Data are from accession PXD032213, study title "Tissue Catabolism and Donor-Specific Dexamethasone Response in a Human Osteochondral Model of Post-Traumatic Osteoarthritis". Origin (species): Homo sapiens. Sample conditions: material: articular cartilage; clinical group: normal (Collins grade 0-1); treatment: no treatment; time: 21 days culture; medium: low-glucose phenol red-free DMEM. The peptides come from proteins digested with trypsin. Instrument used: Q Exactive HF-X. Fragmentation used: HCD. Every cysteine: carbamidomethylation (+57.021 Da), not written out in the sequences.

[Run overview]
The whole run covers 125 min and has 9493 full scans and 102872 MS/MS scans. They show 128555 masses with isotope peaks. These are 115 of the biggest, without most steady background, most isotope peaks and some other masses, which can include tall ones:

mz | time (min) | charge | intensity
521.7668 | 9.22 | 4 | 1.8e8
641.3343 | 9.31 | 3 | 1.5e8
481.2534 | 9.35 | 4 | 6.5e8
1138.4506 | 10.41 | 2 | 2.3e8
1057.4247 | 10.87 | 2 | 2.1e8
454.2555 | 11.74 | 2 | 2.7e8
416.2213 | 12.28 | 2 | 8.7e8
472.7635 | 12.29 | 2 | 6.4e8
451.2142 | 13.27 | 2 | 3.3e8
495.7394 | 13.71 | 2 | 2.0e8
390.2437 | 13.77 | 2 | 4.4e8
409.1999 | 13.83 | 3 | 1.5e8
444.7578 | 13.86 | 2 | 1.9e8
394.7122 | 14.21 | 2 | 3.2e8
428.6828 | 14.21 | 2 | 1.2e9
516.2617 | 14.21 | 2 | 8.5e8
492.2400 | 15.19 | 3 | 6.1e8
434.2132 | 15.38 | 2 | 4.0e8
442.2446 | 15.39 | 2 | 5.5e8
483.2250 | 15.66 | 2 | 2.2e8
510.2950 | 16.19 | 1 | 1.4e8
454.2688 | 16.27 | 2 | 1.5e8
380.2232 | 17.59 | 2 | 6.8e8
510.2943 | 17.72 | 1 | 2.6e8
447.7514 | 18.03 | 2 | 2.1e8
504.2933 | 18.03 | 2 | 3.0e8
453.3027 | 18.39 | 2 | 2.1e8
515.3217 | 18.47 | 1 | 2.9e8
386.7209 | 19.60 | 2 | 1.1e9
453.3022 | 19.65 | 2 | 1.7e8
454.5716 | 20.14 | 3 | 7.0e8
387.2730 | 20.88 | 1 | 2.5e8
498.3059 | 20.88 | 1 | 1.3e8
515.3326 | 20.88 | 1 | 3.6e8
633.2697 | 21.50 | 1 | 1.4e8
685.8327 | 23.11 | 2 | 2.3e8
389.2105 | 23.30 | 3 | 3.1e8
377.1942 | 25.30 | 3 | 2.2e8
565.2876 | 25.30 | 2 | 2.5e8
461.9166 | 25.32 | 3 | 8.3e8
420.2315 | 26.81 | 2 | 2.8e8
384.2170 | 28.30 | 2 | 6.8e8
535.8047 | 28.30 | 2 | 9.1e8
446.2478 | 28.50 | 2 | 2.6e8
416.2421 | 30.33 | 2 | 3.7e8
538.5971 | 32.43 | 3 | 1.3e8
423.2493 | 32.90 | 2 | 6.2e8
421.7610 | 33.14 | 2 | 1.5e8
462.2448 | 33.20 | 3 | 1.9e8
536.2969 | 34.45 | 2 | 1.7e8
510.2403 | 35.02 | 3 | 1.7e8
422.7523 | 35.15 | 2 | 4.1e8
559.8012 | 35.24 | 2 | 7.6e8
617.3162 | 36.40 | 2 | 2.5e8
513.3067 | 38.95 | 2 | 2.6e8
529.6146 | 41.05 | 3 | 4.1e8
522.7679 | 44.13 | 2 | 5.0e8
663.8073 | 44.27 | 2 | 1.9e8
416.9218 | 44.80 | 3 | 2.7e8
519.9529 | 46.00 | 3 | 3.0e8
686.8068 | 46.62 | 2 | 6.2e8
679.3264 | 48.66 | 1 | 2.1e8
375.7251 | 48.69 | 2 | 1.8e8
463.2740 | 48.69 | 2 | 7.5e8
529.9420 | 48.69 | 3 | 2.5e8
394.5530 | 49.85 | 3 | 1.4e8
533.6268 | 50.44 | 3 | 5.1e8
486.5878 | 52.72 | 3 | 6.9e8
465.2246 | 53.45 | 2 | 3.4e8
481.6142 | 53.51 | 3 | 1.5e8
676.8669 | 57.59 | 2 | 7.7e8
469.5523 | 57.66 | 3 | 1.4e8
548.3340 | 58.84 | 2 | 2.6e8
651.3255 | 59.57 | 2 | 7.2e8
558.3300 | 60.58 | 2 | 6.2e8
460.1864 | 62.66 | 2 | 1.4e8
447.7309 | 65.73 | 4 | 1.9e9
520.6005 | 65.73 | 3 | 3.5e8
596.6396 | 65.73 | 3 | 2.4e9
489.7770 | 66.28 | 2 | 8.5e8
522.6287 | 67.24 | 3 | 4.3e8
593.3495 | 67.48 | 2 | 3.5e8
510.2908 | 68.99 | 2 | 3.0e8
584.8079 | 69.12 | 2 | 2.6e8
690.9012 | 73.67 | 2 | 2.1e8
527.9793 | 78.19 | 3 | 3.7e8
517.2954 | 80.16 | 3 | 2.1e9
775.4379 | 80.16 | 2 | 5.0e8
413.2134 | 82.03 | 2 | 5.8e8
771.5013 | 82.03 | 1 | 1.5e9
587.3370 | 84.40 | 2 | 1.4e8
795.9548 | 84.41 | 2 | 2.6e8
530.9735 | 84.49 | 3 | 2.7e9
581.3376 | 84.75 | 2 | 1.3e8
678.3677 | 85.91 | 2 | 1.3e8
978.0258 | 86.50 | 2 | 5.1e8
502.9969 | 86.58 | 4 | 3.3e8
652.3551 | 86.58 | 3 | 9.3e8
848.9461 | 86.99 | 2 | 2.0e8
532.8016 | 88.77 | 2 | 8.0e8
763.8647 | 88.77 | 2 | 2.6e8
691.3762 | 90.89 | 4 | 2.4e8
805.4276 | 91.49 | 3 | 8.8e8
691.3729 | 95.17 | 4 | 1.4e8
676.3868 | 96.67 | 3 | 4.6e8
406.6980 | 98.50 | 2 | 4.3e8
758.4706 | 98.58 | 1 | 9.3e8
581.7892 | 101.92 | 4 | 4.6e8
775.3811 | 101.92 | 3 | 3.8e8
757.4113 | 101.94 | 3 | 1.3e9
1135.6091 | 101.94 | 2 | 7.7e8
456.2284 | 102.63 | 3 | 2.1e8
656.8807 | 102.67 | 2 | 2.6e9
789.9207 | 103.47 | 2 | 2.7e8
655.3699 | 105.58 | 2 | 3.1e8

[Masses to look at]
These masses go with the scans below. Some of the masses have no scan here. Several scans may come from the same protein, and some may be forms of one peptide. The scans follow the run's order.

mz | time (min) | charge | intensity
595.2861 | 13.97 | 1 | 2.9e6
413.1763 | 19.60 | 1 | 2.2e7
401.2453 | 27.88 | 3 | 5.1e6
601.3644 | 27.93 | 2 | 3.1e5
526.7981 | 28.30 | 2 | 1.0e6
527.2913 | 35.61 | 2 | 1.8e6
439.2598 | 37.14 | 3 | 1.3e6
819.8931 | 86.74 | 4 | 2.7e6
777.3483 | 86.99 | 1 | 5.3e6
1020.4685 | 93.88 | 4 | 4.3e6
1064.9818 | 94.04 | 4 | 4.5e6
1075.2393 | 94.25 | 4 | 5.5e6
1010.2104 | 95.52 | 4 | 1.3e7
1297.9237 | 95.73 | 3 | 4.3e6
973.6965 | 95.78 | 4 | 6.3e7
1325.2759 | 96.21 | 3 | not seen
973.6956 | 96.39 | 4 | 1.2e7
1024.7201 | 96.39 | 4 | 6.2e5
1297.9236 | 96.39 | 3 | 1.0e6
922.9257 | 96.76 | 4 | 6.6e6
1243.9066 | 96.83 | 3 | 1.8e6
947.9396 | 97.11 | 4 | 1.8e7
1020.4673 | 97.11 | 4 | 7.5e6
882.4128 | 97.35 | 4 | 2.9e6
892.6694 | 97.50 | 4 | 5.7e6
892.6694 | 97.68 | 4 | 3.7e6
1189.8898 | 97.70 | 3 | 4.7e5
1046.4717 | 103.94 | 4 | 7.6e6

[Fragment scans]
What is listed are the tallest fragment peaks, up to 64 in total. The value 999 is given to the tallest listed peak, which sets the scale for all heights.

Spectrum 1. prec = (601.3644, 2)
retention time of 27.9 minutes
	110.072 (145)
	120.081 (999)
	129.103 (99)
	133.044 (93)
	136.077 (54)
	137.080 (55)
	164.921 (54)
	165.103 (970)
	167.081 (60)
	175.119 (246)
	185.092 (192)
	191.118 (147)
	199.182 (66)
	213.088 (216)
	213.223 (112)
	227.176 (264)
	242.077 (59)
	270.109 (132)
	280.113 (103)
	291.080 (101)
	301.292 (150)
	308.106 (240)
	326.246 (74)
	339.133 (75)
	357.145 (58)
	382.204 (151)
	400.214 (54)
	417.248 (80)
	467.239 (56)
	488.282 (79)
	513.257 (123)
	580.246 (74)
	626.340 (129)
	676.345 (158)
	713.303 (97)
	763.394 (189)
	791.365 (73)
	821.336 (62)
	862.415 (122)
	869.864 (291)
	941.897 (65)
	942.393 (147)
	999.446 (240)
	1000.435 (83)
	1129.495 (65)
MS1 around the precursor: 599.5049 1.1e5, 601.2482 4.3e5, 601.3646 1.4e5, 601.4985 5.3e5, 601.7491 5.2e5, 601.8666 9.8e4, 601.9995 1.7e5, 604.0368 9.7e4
Sequence: LLVLHLSHNR
Match confidence: 99%
Close rivals: nothing close
Protein: Prolargin (PRELP, P51888)
Fragment assignments: 175.119 is y1+, 513.257 is y4+, 626.340 is y5+, 763.394 is y6+, 382.204 is y6++, 488.282 is y8++, 227.176 is b2+, 326.246 is b3+, 199.182 is a2+, 110.072 is imm H

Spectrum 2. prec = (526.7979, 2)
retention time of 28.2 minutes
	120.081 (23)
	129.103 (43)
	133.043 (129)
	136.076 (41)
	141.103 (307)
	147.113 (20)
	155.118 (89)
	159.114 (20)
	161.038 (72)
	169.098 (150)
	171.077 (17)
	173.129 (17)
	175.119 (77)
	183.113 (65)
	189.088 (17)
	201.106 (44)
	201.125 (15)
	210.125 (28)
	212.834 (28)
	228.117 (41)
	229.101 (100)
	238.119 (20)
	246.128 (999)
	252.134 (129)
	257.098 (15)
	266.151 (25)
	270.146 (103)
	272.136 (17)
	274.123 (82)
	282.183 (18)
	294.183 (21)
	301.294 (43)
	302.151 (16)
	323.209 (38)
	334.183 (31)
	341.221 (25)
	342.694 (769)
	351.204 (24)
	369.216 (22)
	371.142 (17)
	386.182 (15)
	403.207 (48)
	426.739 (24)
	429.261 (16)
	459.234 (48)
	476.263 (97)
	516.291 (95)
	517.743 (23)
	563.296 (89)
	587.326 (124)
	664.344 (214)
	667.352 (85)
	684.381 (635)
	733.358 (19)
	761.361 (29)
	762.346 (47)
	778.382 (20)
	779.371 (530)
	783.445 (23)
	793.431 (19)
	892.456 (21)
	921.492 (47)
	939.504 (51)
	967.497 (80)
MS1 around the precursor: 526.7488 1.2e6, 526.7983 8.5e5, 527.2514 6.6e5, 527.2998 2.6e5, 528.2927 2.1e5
Sequence: ISS(-18.01)VPAINNR
Match confidence: 85%
Close rivals: nothing close
Protein: Prolargin (PRELP, P51888)
Fragment assignments: 175.119 is y1+, 403.207 is y3+, 516.291 is y4+, 587.326 is y5+, 684.381 is y6+, 342.694 is y6++, 783.445 is y7+, 426.739 is y8++, 939.504 is y9+, 201.125 is b2+, 270.146 is b3+, 369.216 is b4+, 272.136 is y2-NH3+, 386.182 is y3-NH3+, 667.352 is y6-NH3+, 334.183 is y6-NH3++, 921.492 is y9-H2O+, 183.113 is b2-H2O+, 252.134 is b3-H2O+, 351.204 is b4-H2O+, 173.129 is a2+, 341.221 is a4+, 266.151 is internal S(-18.01)VP, 282.183 is internal PAI

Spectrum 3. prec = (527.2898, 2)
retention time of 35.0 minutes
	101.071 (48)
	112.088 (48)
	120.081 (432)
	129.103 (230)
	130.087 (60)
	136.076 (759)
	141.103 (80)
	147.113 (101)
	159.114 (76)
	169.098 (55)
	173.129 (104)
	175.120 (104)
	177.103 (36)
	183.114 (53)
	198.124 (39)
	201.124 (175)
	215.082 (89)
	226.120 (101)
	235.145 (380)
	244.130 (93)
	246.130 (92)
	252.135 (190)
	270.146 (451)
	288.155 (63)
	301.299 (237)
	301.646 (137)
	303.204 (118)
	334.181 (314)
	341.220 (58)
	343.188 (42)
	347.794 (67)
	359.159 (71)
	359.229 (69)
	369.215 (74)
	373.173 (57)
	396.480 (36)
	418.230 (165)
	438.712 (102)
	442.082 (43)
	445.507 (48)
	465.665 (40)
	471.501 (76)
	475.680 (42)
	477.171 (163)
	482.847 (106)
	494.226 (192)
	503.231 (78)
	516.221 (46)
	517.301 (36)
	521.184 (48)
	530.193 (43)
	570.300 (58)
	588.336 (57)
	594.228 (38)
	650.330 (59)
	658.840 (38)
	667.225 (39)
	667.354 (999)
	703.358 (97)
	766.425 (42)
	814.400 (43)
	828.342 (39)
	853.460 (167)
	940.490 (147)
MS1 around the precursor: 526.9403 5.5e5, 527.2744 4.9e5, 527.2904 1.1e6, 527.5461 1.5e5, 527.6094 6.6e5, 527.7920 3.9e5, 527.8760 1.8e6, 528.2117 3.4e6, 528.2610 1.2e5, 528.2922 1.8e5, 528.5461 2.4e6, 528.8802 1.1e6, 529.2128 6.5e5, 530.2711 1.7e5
Sequence: ISSVPAIN(-17.03)NR
Match confidence: 35%
Close rivals: ISSVPAINN(-17.03)R, 35%
Protein: Prolargin (PRELP, P51888), if the peptide is right
Fragment assignments, taking the likeliest candidate: 175.120 is y1+, 570.300 is y5+, 667.354 is y6+, 334.181 is y6++, 766.425 is y7+, 853.460 is y8+, 940.490 is y9+, 201.124 is b2+, 288.155 is b3+, 650.330 is y6-NH3+, 418.230 is y8-H2O++, 183.114 is b2-H2O+, 270.146 is b3-H2O+, 369.215 is b4-H2O+, 173.129 is a2+, 112.088 is imm R-NH3

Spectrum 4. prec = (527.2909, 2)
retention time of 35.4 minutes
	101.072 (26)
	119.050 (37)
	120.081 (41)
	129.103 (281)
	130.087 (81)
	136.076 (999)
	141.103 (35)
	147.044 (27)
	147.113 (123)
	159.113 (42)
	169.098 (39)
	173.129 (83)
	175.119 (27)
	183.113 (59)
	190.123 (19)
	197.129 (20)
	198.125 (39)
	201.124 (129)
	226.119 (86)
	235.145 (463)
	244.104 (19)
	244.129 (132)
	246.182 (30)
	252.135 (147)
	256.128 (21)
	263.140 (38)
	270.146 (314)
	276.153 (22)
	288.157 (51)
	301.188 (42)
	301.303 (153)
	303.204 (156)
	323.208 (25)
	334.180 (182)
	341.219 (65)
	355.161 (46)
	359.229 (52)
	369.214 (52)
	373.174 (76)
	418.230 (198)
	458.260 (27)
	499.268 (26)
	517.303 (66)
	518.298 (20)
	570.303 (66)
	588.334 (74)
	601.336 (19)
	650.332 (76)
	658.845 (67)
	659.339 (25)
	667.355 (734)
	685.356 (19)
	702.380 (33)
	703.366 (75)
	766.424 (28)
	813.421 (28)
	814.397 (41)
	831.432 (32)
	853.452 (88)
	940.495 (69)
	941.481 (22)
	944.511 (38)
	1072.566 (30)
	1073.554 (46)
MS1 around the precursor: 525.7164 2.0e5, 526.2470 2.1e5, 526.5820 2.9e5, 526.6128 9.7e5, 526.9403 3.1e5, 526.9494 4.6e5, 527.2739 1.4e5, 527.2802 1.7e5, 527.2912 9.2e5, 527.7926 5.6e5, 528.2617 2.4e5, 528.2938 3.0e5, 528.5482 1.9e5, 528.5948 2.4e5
Sequence: ISSVPAINN(-17.03)R
Match confidence: 35%
Close rivals: ISSVPAIN(-17.03)NR, 35%
Protein: Prolargin (PRELP, P51888), if the peptide is right
Fragment assignments, taking the likeliest candidate: 175.119 is y1+, 499.268 is y4+, 570.303 is y5+, 667.355 is y6+, 334.180 is y6++, 766.424 is y7+, 853.452 is y8+, 940.495 is y9+, 201.124 is b2+, 288.157 is b3+, 650.332 is y6-NH3+, 418.230 is y8-H2O++, 183.113 is b2-H2O+, 270.146 is b3-H2O+, 369.214 is b4-H2O+, 173.129 is a2+

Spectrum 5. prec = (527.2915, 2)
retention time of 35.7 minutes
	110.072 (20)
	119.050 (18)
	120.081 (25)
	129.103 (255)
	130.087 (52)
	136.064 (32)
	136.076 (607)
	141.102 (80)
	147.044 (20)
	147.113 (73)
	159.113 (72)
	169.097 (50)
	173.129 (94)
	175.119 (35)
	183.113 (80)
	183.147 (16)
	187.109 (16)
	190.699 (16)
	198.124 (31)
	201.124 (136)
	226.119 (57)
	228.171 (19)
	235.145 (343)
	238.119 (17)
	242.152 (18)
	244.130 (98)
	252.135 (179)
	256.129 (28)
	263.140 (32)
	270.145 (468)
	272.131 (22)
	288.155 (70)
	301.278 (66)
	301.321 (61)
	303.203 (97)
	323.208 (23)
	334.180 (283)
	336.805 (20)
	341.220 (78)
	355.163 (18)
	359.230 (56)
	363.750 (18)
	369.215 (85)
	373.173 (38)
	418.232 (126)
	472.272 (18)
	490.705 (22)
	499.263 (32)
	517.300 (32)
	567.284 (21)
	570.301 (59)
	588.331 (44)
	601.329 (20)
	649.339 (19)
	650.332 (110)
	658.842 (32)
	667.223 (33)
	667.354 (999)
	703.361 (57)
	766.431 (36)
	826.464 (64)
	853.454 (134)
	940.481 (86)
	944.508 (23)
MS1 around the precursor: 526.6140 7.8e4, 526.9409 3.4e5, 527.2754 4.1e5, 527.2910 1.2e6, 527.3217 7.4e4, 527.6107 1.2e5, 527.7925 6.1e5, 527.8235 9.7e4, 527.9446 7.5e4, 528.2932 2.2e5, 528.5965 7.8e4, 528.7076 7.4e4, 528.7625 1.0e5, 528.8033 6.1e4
Sequence: ISSVPAINN(-17.03)R
Match confidence: 45%
Close rivals: ISSVPAIN(-17.03)NR, 30%
Protein: Prolargin (PRELP, P51888), if the peptide is right
Fragment assignments, taking the likeliest candidate: 175.119 is y1+, 499.263 is y4+, 570.301 is y5+, 667.354 is y6+, 334.180 is y6++, 853.454 is y8+, 940.481 is y9+, 201.124 is b2+, 288.155 is b3+, 650.332 is y6-NH3+, 183.113 is b2-H2O+, 270.145 is b3-H2O+, 369.215 is b4-H2O+, 173.129 is a2+, 141.102 is internal PA-CO, 159.113 is internal SV-CO, 169.097 is internal PA, 187.109 is internal SV

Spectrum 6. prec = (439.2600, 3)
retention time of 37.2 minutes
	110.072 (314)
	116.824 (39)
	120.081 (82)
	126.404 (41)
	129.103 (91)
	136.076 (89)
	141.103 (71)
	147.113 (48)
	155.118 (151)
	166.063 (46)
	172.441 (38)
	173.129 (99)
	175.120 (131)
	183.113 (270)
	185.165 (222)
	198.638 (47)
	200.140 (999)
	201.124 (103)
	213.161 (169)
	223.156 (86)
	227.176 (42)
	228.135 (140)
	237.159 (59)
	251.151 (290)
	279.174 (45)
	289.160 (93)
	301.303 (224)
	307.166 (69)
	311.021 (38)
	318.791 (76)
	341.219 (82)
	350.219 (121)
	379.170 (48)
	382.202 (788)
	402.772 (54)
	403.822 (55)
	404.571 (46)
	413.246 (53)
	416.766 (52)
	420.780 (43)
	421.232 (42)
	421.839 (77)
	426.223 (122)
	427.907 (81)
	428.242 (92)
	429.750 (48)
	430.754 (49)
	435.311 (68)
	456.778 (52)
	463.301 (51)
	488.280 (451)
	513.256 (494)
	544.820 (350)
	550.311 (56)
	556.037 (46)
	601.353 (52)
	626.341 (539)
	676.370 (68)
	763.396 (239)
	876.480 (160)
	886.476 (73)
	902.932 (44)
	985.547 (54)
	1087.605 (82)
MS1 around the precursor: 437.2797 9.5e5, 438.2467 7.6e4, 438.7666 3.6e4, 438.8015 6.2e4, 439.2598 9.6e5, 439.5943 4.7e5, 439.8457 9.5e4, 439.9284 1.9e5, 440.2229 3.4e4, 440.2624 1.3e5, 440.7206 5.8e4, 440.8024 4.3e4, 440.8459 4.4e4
Compared with scan 1, this peptide measures about 114.04 Da heavier. The peaks in common include scan 1's y1+, y4+, y5+, y6+, y6++ and y8++. Shifted by that mass: scan 1's b2+ to 341.219 (b3+ here).
Sequence: NLLVLHLSHNR
Match confidence: 99%
Close rivals: nothing close
Protein: Prolargin (PRELP, P51888)
Fragment assignments: 175.120 is y1+, 289.160 is y2+, 426.223 is y3+, 513.256 is y4+, 626.341 is y5+, 763.396 is y6+, 382.202 is y6++, 876.480 is y7+, 488.280 is y8++, 544.820 is y9++, 601.353 is y10++, 228.135 is b2+, 341.219 is b3+, 200.140 is a2+, 173.129 is internal LS-CO, 183.113 is internal LS-H2O, 185.165 is internal LV-CO, 201.124 is internal LS, 213.161 is internal LV, 223.156 is internal LH-CO, 227.176 is internal LL, 251.151 is internal LH, 350.219 is internal VLH, 463.301 is internal LVLH, 110.072 is imm H

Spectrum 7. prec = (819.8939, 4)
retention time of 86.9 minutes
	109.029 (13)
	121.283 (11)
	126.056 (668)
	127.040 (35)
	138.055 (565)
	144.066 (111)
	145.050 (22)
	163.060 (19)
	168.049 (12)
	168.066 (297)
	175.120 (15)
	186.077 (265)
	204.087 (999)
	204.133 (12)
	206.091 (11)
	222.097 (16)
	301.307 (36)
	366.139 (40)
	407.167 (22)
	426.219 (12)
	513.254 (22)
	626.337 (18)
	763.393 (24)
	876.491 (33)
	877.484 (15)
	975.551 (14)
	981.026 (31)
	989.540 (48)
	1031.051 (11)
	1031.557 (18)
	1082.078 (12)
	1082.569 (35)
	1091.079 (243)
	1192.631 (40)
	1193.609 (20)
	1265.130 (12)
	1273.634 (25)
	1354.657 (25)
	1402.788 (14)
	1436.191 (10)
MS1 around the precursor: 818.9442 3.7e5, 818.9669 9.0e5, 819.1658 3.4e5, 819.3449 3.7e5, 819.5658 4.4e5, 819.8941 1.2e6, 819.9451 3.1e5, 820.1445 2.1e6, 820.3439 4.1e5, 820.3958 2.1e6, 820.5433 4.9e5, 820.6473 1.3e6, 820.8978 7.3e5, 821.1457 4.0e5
Sequence: NSFN(+1298.48)ISNLLVLHLSHNR
Match confidence: 90%
Close rivals: nothing close
Protein: Prolargin (PRELP, P51888)
Fragment assignments: 175.120 is y1+, 426.219 is y3+, 513.254 is y4+, 626.337 is y5+, 763.393 is y6+, 876.491 is y7+, 975.551 is y8+, 1402.788 is y12+, 138.055 is oxonium HexNAc fragment, 144.066 is oxonium HexNAc fragment, 168.066 is oxonium HexNAc-2H2O, 186.077 is oxonium HexNAc-H2O, 204.087 is oxonium HexNAc, 366.139 is oxonium HexHexNAc, 989.540 is Y0++, 1091.079 is Y1++, 1192.631 is Y2++, 1273.634 is Y3++, 1354.657 is Y4++

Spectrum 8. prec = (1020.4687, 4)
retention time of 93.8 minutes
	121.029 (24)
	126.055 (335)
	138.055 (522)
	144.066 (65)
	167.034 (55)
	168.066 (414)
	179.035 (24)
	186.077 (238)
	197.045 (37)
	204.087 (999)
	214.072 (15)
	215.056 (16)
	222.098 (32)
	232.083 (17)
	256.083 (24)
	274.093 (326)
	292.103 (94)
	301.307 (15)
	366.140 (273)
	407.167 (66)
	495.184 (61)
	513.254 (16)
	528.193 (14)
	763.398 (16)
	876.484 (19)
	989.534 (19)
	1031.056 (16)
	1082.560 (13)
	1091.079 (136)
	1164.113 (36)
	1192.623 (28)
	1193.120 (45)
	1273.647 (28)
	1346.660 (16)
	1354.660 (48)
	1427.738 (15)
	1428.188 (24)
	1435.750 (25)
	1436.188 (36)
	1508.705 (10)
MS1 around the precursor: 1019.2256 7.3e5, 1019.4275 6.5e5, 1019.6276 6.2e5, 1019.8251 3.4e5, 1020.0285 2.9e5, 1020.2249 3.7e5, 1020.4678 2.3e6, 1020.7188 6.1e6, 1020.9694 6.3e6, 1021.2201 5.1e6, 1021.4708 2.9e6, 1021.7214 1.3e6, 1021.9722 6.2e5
Sequence: no peptide assigned

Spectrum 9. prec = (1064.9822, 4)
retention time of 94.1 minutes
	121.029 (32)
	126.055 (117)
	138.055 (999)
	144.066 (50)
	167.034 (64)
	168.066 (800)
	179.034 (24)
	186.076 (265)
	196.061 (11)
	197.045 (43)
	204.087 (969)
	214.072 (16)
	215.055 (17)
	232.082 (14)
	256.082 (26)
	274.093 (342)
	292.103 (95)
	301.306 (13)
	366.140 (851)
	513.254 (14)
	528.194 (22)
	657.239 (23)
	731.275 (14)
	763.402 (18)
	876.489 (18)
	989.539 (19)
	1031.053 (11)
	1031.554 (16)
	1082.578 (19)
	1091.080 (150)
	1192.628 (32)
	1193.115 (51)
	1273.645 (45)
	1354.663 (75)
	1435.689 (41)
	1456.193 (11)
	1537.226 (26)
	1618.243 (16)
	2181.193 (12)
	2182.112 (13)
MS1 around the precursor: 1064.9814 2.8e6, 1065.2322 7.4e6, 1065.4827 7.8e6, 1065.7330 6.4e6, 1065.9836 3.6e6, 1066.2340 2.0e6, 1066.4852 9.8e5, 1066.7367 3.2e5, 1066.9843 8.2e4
Sequence: unknown

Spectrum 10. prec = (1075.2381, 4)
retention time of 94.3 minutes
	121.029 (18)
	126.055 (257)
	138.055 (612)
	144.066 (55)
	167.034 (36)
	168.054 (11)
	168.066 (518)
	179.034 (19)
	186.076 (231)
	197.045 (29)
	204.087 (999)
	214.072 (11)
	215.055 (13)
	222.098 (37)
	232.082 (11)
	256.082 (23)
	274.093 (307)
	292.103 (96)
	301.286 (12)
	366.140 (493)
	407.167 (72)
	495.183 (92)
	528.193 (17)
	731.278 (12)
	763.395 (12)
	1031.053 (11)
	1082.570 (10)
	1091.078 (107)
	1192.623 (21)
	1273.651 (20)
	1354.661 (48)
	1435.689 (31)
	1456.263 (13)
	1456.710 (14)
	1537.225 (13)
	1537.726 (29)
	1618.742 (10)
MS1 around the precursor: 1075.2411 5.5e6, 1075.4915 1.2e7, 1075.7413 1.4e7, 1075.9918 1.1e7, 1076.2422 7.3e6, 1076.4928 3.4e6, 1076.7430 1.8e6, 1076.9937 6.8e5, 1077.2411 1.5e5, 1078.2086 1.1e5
Sequence: unidentified

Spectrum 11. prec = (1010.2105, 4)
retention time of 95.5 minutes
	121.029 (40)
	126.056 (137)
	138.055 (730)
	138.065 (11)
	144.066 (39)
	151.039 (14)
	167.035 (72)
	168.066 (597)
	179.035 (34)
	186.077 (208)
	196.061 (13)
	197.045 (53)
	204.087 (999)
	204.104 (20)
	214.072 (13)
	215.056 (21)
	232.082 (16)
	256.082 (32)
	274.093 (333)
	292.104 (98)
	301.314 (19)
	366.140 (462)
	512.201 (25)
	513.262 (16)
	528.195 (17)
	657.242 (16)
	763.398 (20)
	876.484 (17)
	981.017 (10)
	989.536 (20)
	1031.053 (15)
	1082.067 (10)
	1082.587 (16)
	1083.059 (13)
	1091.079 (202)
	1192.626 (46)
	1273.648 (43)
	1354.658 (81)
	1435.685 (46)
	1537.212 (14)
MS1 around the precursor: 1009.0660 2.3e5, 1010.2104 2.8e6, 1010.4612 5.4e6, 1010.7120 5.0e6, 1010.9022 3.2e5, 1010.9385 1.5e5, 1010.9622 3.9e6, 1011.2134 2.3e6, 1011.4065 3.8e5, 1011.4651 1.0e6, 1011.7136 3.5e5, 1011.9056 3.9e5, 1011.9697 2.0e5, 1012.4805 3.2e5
Sequence: no peptide assigned

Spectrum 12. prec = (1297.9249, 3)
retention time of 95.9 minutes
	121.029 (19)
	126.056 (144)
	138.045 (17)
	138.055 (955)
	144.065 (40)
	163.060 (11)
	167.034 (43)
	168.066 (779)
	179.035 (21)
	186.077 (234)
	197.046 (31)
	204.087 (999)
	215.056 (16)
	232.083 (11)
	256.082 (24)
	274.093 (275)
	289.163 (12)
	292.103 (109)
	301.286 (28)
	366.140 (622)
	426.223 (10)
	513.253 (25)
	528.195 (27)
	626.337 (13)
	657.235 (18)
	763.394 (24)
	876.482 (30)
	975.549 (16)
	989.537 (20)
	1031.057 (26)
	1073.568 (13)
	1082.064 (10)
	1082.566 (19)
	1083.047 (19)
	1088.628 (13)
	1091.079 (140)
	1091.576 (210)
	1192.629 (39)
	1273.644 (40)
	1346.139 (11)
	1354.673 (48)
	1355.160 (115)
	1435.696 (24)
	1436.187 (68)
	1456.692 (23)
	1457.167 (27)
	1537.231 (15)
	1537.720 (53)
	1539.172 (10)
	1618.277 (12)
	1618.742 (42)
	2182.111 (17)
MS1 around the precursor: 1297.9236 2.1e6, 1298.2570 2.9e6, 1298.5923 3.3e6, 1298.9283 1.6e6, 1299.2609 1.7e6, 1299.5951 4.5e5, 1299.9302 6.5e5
Sequence: NSFN(+1913.68)ISNLLVLHLSHNR
Match confidence: 90%
Close rivals: nothing close
Protein: Prolargin (PRELP, P51888)
Fragment assignments: 289.163 is y2+, 426.223 is y3+, 513.253 is y4+, 626.337 is y5+, 763.394 is y6+, 876.482 is y7+, 975.549 is y8+, 1088.628 is y9+, 138.055 is oxonium HexNAc fragment, 144.065 is oxonium HexNAc fragment, 168.066 is oxonium HexNAc-2H2O, 186.077 is oxonium HexNAc-H2O, 204.087 is oxonium HexNAc, 274.093 is oxonium NeuAc-H2O, 292.103 is oxonium NeuAc, 366.140 is oxonium HexHexNAc, 528.195 is oxonium Hex2HexNAc, 657.235 is oxonium HexHexNAcNeuAc, 989.537 is Y0++, 1091.079 is Y1++, 1192.629 is Y2++, 1273.644 is Y3++, 1354.673 is Y4++, 1435.696 is Y5++, 1091.576 is Y1++ M+1, 1436.187 is Y5++ M+1

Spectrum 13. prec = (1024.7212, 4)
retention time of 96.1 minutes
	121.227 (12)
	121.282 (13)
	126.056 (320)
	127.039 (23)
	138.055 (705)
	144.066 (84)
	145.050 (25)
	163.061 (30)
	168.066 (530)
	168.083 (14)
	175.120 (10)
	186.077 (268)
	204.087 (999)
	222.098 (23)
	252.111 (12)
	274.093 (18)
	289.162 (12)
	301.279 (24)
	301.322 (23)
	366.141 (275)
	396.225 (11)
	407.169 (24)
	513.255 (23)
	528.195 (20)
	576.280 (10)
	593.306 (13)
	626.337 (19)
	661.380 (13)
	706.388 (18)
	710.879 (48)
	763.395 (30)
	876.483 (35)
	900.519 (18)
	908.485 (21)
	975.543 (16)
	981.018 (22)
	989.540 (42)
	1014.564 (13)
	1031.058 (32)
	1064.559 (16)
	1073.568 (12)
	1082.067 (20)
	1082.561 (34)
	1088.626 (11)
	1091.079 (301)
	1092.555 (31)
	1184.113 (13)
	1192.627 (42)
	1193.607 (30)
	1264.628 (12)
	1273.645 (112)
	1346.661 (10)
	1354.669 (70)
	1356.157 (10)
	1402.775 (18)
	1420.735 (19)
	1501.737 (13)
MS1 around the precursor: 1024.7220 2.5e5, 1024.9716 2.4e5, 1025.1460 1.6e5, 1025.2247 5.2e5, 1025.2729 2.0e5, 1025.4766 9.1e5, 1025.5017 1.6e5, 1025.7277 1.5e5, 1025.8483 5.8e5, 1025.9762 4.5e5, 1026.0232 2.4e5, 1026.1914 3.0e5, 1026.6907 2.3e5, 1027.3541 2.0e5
Sequence: NSFNISNLLVLHLSHNR, glycosylated (about 2118 Da of glycan, composition uncertain)
Match confidence: 90%
Close rivals: nothing close
Protein: Prolargin (PRELP, P51888)
Fragment assignments: 175.120 is y1+, 289.162 is y2+, 513.255 is y4+, 626.337 is y5+, 763.395 is y6+, 876.483 is y7+, 975.543 is y8+, 1088.626 is y9+, 1402.775 is y12+, 576.280 is b5+, 138.055 is oxonium HexNAc fragment, 144.066 is oxonium HexNAc fragment, 168.066 is oxonium HexNAc-2H2O, 186.077 is oxonium HexNAc-H2O, 204.087 is oxonium HexNAc, 366.141 is oxonium HexHexNAc, 528.195 is oxonium Hex2HexNAc, 989.540 is Y0++, 1091.079 is Y1++, 1192.627 is Y2++, 1273.645 is Y3++, 1354.669 is Y4++, 252.111 is internal HN

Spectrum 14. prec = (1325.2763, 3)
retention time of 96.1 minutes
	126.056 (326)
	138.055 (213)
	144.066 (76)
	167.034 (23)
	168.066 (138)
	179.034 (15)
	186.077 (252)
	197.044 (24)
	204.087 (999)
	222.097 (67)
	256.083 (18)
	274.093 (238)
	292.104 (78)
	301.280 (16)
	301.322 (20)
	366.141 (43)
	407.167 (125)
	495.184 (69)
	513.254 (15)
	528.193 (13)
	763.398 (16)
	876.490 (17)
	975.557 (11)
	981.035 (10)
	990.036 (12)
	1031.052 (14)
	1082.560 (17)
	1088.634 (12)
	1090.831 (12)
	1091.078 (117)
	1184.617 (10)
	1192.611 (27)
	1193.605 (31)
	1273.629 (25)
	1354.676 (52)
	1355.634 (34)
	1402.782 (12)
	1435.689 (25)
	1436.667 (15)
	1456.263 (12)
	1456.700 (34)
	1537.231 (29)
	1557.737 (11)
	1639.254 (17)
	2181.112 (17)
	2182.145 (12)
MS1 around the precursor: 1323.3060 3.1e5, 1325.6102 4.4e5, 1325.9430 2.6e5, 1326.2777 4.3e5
Sequence: NSFN(+1995.73)ISNLLVLHLSHNR
Match confidence: 90%
Close rivals: nothing close
Protein: Prolargin (PRELP, P51888)
Fragment assignments: 513.254 is y4+, 763.398 is y6+, 876.490 is y7+, 975.557 is y8+, 1088.634 is y9+, 1402.782 is y12+, 138.055 is oxonium HexNAc fragment, 144.066 is oxonium HexNAc fragment, 168.066 is oxonium HexNAc-2H2O, 186.077 is oxonium HexNAc-H2O, 204.087 is oxonium HexNAc, 274.093 is oxonium NeuAc-H2O, 292.104 is oxonium NeuAc, 366.141 is oxonium HexHexNAc, 528.193 is oxonium Hex2HexNAc, 1091.078 is Y1++, 1192.611 is Y2++, 1273.629 is Y3++, 1354.676 is Y4++, 1435.689 is Y5++, 2181.112 is Y1+

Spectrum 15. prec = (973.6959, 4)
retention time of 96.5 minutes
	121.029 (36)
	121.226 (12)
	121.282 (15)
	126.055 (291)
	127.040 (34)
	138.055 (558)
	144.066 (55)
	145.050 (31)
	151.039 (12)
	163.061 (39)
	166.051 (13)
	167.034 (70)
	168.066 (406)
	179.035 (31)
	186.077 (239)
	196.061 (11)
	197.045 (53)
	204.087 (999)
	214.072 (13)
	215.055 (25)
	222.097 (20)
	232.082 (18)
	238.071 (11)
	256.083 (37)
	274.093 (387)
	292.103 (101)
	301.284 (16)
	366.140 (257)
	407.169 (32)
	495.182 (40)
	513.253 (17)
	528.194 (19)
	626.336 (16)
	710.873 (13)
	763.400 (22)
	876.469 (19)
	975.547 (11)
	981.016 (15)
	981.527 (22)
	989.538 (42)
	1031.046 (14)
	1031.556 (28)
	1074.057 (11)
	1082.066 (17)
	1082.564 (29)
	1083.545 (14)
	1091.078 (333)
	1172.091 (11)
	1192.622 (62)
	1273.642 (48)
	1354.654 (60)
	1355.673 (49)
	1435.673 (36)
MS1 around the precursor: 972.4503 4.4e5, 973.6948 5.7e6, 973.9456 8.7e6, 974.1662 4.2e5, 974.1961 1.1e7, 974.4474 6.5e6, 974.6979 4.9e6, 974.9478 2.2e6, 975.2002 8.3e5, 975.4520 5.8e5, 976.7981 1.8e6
Sequence: NSFN(+1913.68)ISNLLVLHLSHNR
Match confidence: 90%
Close rivals: nothing close
Protein: Prolargin (PRELP, P51888)
Fragment assignments: 513.253 is y4+, 626.336 is y5+, 763.400 is y6+, 876.469 is y7+, 975.547 is y8+, 138.055 is oxonium HexNAc fragment, 144.066 is oxonium HexNAc fragment, 168.066 is oxonium HexNAc-2H2O, 186.077 is oxonium HexNAc-H2O, 204.087 is oxonium HexNAc, 274.093 is oxonium NeuAc-H2O, 292.103 is oxonium NeuAc, 366.140 is oxonium HexHexNAc, 528.194 is oxonium Hex2HexNAc, 989.538 is Y0++, 1091.078 is Y1++, 1192.622 is Y2++, 1273.642 is Y3++, 1354.654 is Y4++

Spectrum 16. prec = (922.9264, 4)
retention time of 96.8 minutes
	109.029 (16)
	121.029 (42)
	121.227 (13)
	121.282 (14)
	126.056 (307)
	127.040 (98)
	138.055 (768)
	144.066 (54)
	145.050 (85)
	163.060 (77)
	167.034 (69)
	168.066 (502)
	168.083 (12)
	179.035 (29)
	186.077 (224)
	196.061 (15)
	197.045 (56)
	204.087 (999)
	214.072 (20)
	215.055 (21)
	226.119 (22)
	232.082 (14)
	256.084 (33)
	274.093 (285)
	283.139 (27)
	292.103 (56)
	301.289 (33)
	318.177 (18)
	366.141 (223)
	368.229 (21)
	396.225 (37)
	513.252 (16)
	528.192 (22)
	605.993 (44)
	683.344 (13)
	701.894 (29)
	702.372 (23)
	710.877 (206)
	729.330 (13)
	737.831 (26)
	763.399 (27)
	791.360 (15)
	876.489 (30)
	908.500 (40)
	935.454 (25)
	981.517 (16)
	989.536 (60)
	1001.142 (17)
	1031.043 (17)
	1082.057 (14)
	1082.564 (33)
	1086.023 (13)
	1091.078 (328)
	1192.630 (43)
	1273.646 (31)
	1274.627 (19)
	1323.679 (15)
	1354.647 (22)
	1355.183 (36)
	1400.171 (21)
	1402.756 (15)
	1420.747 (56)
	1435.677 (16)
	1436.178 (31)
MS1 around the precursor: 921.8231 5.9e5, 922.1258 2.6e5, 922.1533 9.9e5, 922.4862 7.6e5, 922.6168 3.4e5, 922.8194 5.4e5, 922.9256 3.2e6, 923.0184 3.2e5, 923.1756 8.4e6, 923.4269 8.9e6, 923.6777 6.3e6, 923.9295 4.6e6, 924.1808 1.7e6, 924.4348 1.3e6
Sequence: NSFN(+1710.60)ISNLLVLHLSHNR
Match confidence: 90%
Close rivals: nothing close
Protein: Prolargin (PRELP, P51888)
Fragment assignments: 513.252 is y4+, 763.399 is y6+, 876.489 is y7+, 701.894 is y12++, 138.055 is oxonium HexNAc fragment, 144.066 is oxonium HexNAc fragment, 168.066 is oxonium HexNAc-2H2O, 186.077 is oxonium HexNAc-H2O, 204.087 is oxonium HexNAc, 274.093 is oxonium NeuAc-H2O, 292.103 is oxonium NeuAc, 366.141 is oxonium HexHexNAc, 528.192 is oxonium Hex2HexNAc, 989.536 is Y0++, 1091.078 is Y1++, 1192.630 is Y2++, 1273.646 is Y3++, 1354.647 is Y4++, 1435.677 is Y5++, 1436.178 is Y5++ M+1

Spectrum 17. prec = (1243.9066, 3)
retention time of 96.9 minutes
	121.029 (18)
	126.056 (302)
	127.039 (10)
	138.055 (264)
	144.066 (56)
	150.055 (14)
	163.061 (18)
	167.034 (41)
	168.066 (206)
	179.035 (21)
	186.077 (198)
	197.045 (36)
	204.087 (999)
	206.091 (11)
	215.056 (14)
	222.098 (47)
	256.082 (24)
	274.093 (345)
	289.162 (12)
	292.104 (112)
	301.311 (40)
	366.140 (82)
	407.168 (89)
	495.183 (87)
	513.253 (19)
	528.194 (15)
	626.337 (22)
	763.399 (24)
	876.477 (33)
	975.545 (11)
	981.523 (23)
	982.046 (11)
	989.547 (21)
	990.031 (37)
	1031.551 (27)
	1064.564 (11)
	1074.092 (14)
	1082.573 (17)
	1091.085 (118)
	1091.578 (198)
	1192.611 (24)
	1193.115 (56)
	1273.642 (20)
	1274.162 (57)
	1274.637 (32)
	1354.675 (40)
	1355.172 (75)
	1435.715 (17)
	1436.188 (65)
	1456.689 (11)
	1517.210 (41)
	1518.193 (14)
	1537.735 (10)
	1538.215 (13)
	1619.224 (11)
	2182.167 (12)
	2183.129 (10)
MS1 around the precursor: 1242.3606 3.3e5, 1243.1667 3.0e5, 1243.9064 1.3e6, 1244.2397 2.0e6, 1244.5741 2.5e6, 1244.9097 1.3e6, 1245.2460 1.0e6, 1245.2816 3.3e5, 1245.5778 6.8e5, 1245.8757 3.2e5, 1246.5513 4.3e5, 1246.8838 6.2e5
Sequence: NSFN(+1751.62)ISNLLVLHLSHNR
Match confidence: 90%
Close rivals: nothing close
Protein: Prolargin (PRELP, P51888)
Fragment assignments: 289.162 is y2+, 513.253 is y4+, 626.337 is y5+, 763.399 is y6+, 876.477 is y7+, 975.545 is y8+, 138.055 is oxonium HexNAc fragment, 144.066 is oxonium HexNAc fragment, 168.066 is oxonium HexNAc-2H2O, 186.077 is oxonium HexNAc-H2O, 204.087 is oxonium HexNAc, 274.093 is oxonium NeuAc-H2O, 292.104 is oxonium NeuAc, 366.140 is oxonium HexHexNAc, 528.194 is oxonium Hex2HexNAc, 1091.085 is Y1++, 1192.611 is Y2++, 1273.642 is Y3++, 1354.675 is Y4++, 1091.578 is Y1++ M+1, 1193.115 is Y2++ M+1, 1355.172 is Y4++ M+1

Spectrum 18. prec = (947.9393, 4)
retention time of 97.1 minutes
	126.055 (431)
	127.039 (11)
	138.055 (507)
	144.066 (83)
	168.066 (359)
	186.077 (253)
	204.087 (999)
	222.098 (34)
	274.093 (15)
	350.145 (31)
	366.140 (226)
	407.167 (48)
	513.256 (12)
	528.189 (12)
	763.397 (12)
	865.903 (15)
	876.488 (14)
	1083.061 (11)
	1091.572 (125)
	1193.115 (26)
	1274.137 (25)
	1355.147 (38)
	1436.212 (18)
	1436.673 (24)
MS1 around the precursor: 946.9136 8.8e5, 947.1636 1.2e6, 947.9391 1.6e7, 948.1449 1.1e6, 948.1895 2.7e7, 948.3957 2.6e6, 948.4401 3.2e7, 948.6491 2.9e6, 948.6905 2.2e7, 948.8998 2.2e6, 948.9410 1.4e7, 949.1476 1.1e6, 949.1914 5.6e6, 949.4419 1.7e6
Sequence: no peptide assigned

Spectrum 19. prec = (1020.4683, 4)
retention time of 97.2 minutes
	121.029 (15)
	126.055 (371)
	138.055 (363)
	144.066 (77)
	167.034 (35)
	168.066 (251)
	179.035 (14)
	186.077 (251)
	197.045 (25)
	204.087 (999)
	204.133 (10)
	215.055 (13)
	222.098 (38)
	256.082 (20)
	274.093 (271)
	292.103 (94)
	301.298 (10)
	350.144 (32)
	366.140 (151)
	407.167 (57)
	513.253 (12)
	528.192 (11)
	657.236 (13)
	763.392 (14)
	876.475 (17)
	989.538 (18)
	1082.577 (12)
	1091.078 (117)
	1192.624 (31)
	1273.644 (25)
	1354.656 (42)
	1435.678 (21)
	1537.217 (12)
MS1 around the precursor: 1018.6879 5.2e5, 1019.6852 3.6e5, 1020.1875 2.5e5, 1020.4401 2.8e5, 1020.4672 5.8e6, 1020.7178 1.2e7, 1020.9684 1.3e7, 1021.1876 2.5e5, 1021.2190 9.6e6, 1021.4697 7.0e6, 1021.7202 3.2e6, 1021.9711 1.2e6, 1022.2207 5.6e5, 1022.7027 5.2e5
Sequence: no reliable match

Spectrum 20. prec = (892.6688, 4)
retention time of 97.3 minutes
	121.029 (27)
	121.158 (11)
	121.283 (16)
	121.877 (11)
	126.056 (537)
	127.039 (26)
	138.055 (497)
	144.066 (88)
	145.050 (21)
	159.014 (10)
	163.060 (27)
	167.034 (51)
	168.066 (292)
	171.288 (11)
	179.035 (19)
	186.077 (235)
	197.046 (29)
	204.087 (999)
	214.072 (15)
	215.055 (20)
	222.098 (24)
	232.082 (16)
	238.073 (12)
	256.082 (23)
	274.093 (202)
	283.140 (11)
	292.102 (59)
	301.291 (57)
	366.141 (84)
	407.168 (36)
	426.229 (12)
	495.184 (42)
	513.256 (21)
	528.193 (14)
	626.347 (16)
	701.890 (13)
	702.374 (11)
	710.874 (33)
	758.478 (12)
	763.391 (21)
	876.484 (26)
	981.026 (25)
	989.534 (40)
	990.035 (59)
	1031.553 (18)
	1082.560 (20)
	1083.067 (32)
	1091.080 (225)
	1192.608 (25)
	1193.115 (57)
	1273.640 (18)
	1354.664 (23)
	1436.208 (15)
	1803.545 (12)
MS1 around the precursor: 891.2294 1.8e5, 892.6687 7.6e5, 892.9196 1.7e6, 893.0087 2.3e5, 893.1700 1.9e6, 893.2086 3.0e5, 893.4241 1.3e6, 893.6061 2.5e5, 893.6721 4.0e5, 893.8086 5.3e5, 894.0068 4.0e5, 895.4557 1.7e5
Sequence: NSFN(+1589.57)ISNLLVLHLSHNR
Match confidence: 90%
Close rivals: nothing close
Protein: Prolargin (PRELP, P51888)
Fragment assignments: 426.229 is y3+, 513.256 is y4+, 626.347 is y5+, 763.391 is y6+, 876.484 is y7+, 701.890 is y12++, 138.055 is oxonium HexNAc fragment, 144.066 is oxonium HexNAc fragment, 168.066 is oxonium HexNAc-2H2O, 186.077 is oxonium HexNAc-H2O, 204.087 is oxonium HexNAc, 274.093 is oxonium NeuAc-H2O, 292.102 is oxonium NeuAc, 366.141 is oxonium HexHexNAc, 528.193 is oxonium Hex2HexNAc, 989.534 is Y0++, 1091.080 is Y1++, 1192.608 is Y2++, 1273.640 is Y3++, 1354.664 is Y4++, 990.035 is Y0++ M+1, 1193.115 is Y2++ M+1

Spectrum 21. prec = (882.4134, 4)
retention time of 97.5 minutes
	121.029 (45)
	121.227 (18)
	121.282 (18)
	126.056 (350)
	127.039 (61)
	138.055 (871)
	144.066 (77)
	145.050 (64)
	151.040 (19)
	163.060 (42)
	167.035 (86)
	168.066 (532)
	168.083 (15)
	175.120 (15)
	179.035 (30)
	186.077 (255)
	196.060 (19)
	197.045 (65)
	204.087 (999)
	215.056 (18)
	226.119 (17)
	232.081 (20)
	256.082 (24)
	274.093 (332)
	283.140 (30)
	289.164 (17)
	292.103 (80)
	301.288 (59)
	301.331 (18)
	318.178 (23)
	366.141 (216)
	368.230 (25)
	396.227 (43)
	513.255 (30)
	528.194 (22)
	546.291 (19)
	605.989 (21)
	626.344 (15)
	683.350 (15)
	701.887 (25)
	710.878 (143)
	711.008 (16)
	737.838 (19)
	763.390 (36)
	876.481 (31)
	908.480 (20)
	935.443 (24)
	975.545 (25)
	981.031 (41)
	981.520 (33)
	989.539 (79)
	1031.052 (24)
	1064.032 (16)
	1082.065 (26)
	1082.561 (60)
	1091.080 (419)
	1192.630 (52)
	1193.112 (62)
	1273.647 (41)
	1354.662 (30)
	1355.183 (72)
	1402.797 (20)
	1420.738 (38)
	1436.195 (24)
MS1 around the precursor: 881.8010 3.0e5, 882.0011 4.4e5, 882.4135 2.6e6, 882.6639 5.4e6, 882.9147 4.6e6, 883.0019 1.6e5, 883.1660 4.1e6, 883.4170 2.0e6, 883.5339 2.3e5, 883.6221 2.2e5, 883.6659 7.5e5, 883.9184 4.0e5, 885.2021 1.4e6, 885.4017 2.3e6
Sequence: NSFNISNLLVLHLSHNR with an N-glycan of about 1549 Da, composition not settled
Match confidence: 90%
Close rivals: nothing close
Protein: Prolargin (PRELP, P51888)
Fragment assignments: 175.120 is y1+, 289.164 is y2+, 513.255 is y4+, 626.344 is y5+, 763.390 is y6+, 876.481 is y7+, 975.545 is y8+, 1402.797 is y12+, 701.887 is y12++, 138.055 is oxonium HexNAc fragment, 144.066 is oxonium HexNAc fragment, 168.066 is oxonium HexNAc-2H2O, 186.077 is oxonium HexNAc-H2O, 204.087 is oxonium HexNAc, 274.093 is oxonium NeuAc-H2O, 292.103 is oxonium NeuAc, 366.141 is oxonium HexHexNAc, 528.194 is oxonium Hex2HexNAc, 989.539 is Y0++, 1091.080 is Y1++, 1192.630 is Y2++, 1273.647 is Y3++, 1354.662 is Y4++

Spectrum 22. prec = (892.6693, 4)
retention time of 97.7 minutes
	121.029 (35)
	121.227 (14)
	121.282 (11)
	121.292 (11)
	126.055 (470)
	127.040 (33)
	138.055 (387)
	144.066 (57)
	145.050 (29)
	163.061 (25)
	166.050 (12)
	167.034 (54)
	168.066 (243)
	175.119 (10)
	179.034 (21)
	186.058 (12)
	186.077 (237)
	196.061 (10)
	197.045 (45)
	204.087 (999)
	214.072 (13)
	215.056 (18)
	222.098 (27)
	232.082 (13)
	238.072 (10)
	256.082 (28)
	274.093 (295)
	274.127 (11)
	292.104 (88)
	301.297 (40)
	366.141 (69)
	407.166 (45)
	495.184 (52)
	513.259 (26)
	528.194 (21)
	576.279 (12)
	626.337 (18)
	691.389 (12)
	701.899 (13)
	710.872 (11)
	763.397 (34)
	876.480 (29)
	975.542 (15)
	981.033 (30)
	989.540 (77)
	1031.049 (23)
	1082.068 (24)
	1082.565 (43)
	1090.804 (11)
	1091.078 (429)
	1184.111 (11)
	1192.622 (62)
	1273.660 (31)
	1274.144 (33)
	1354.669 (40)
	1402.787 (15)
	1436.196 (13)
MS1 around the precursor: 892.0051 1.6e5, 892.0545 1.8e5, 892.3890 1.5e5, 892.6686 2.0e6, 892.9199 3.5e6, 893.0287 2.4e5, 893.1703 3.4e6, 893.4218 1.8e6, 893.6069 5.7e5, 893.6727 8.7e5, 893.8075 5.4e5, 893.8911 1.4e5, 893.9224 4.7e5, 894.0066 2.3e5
Sequence: NSFN(+1589.57)ISNLLVLHLSHNR
Match confidence: 90%
Close rivals: nothing close
Protein: Prolargin (PRELP, P51888)
Fragment assignments: 175.119 is y1+, 513.259 is y4+, 626.337 is y5+, 763.397 is y6+, 876.480 is y7+, 975.542 is y8+, 1402.787 is y12+, 701.899 is y12++, 576.279 is b5+, 138.055 is oxonium HexNAc fragment, 144.066 is oxonium HexNAc fragment, 168.066 is oxonium HexNAc-2H2O, 186.077 is oxonium HexNAc-H2O, 204.087 is oxonium HexNAc, 274.093 is oxonium NeuAc-H2O, 292.104 is oxonium NeuAc, 366.141 is oxonium HexHexNAc, 528.194 is oxonium Hex2HexNAc, 989.540 is Y0++, 1091.078 is Y1++, 1192.622 is Y2++, 1354.669 is Y4++

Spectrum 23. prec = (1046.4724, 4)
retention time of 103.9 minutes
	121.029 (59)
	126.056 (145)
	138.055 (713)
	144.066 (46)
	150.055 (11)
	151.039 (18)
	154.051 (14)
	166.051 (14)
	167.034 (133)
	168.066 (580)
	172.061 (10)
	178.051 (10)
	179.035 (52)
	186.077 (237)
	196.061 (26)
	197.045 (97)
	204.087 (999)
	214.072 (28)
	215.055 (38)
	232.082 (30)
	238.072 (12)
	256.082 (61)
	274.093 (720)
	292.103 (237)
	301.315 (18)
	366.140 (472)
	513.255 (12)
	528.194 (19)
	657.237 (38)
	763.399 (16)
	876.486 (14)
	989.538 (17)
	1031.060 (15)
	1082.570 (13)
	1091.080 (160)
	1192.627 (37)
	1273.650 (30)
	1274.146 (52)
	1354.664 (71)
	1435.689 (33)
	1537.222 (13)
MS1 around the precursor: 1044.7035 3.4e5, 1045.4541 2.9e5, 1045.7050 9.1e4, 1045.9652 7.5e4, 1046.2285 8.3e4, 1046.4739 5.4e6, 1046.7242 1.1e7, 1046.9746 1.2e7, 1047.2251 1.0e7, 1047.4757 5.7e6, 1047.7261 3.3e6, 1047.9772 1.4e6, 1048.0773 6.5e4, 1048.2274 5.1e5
Sequence: none found

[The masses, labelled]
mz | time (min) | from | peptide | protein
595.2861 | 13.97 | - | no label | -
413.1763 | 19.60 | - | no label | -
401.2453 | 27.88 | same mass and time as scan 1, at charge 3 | LLVLHLSHNR | PRELP
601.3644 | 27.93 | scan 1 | LLVLHLSHNR | PRELP
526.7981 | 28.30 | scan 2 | ISS(-18.01)VPAINNR | PRELP
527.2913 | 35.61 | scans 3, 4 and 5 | ISSVPAINN(-17.03)R (only a guess) | PRELP, if the peptide is right
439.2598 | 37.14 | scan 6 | NLLVLHLSHNR | PRELP
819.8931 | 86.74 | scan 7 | NSFN(+1298.48)ISNLLVLHLSHNR | PRELP
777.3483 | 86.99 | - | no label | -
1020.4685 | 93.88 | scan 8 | no label | -
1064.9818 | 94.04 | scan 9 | no label | -
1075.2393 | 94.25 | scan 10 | no label | -
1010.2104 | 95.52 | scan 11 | no label | -
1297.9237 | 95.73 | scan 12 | NSFN(+1913.68)ISNLLVLHLSHNR | PRELP
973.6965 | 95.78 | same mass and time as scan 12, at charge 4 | NSFN(+1913.68)ISNLLVLHLSHNR | PRELP
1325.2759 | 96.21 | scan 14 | NSFN(+1995.73)ISNLLVLHLSHNR | PRELP
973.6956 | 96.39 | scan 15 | NSFN(+1913.68)ISNLLVLHLSHNR | PRELP
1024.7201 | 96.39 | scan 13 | NSFNISNLLVLHLSHNR, glycosylated (about 2118 Da of glycan, composition uncertain) | PRELP
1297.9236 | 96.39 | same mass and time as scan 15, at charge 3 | NSFN(+1913.68)ISNLLVLHLSHNR | PRELP
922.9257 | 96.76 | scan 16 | NSFN(+1710.60)ISNLLVLHLSHNR | PRELP
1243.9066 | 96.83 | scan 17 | NSFN(+1751.62)ISNLLVLHLSHNR | PRELP
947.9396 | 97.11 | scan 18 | no label | -
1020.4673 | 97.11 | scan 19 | no label | -
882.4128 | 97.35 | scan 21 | NSFNISNLLVLHLSHNR, glycosylated (about 1549 Da of glycan, composition uncertain) | PRELP
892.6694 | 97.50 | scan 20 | NSFN(+1589.57)ISNLLVLHLSHNR | PRELP
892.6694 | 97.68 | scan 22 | NSFN(+1589.57)ISNLLVLHLSHNR | PRELP
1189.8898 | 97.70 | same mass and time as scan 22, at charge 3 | NSFN(+1589.57)ISNLLVLHLSHNR | PRELP
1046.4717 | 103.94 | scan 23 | no label | -

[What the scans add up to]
- Scans 1, 2, 6, 7, 12, 13, 14, 15, 16, 17, 20, 21 and 22: 4 peptides of Prolargin (PRELP, P51888). These scans cover residues 286-312 of its 382 residues. Scans 3, 4 and 5 may belong here too.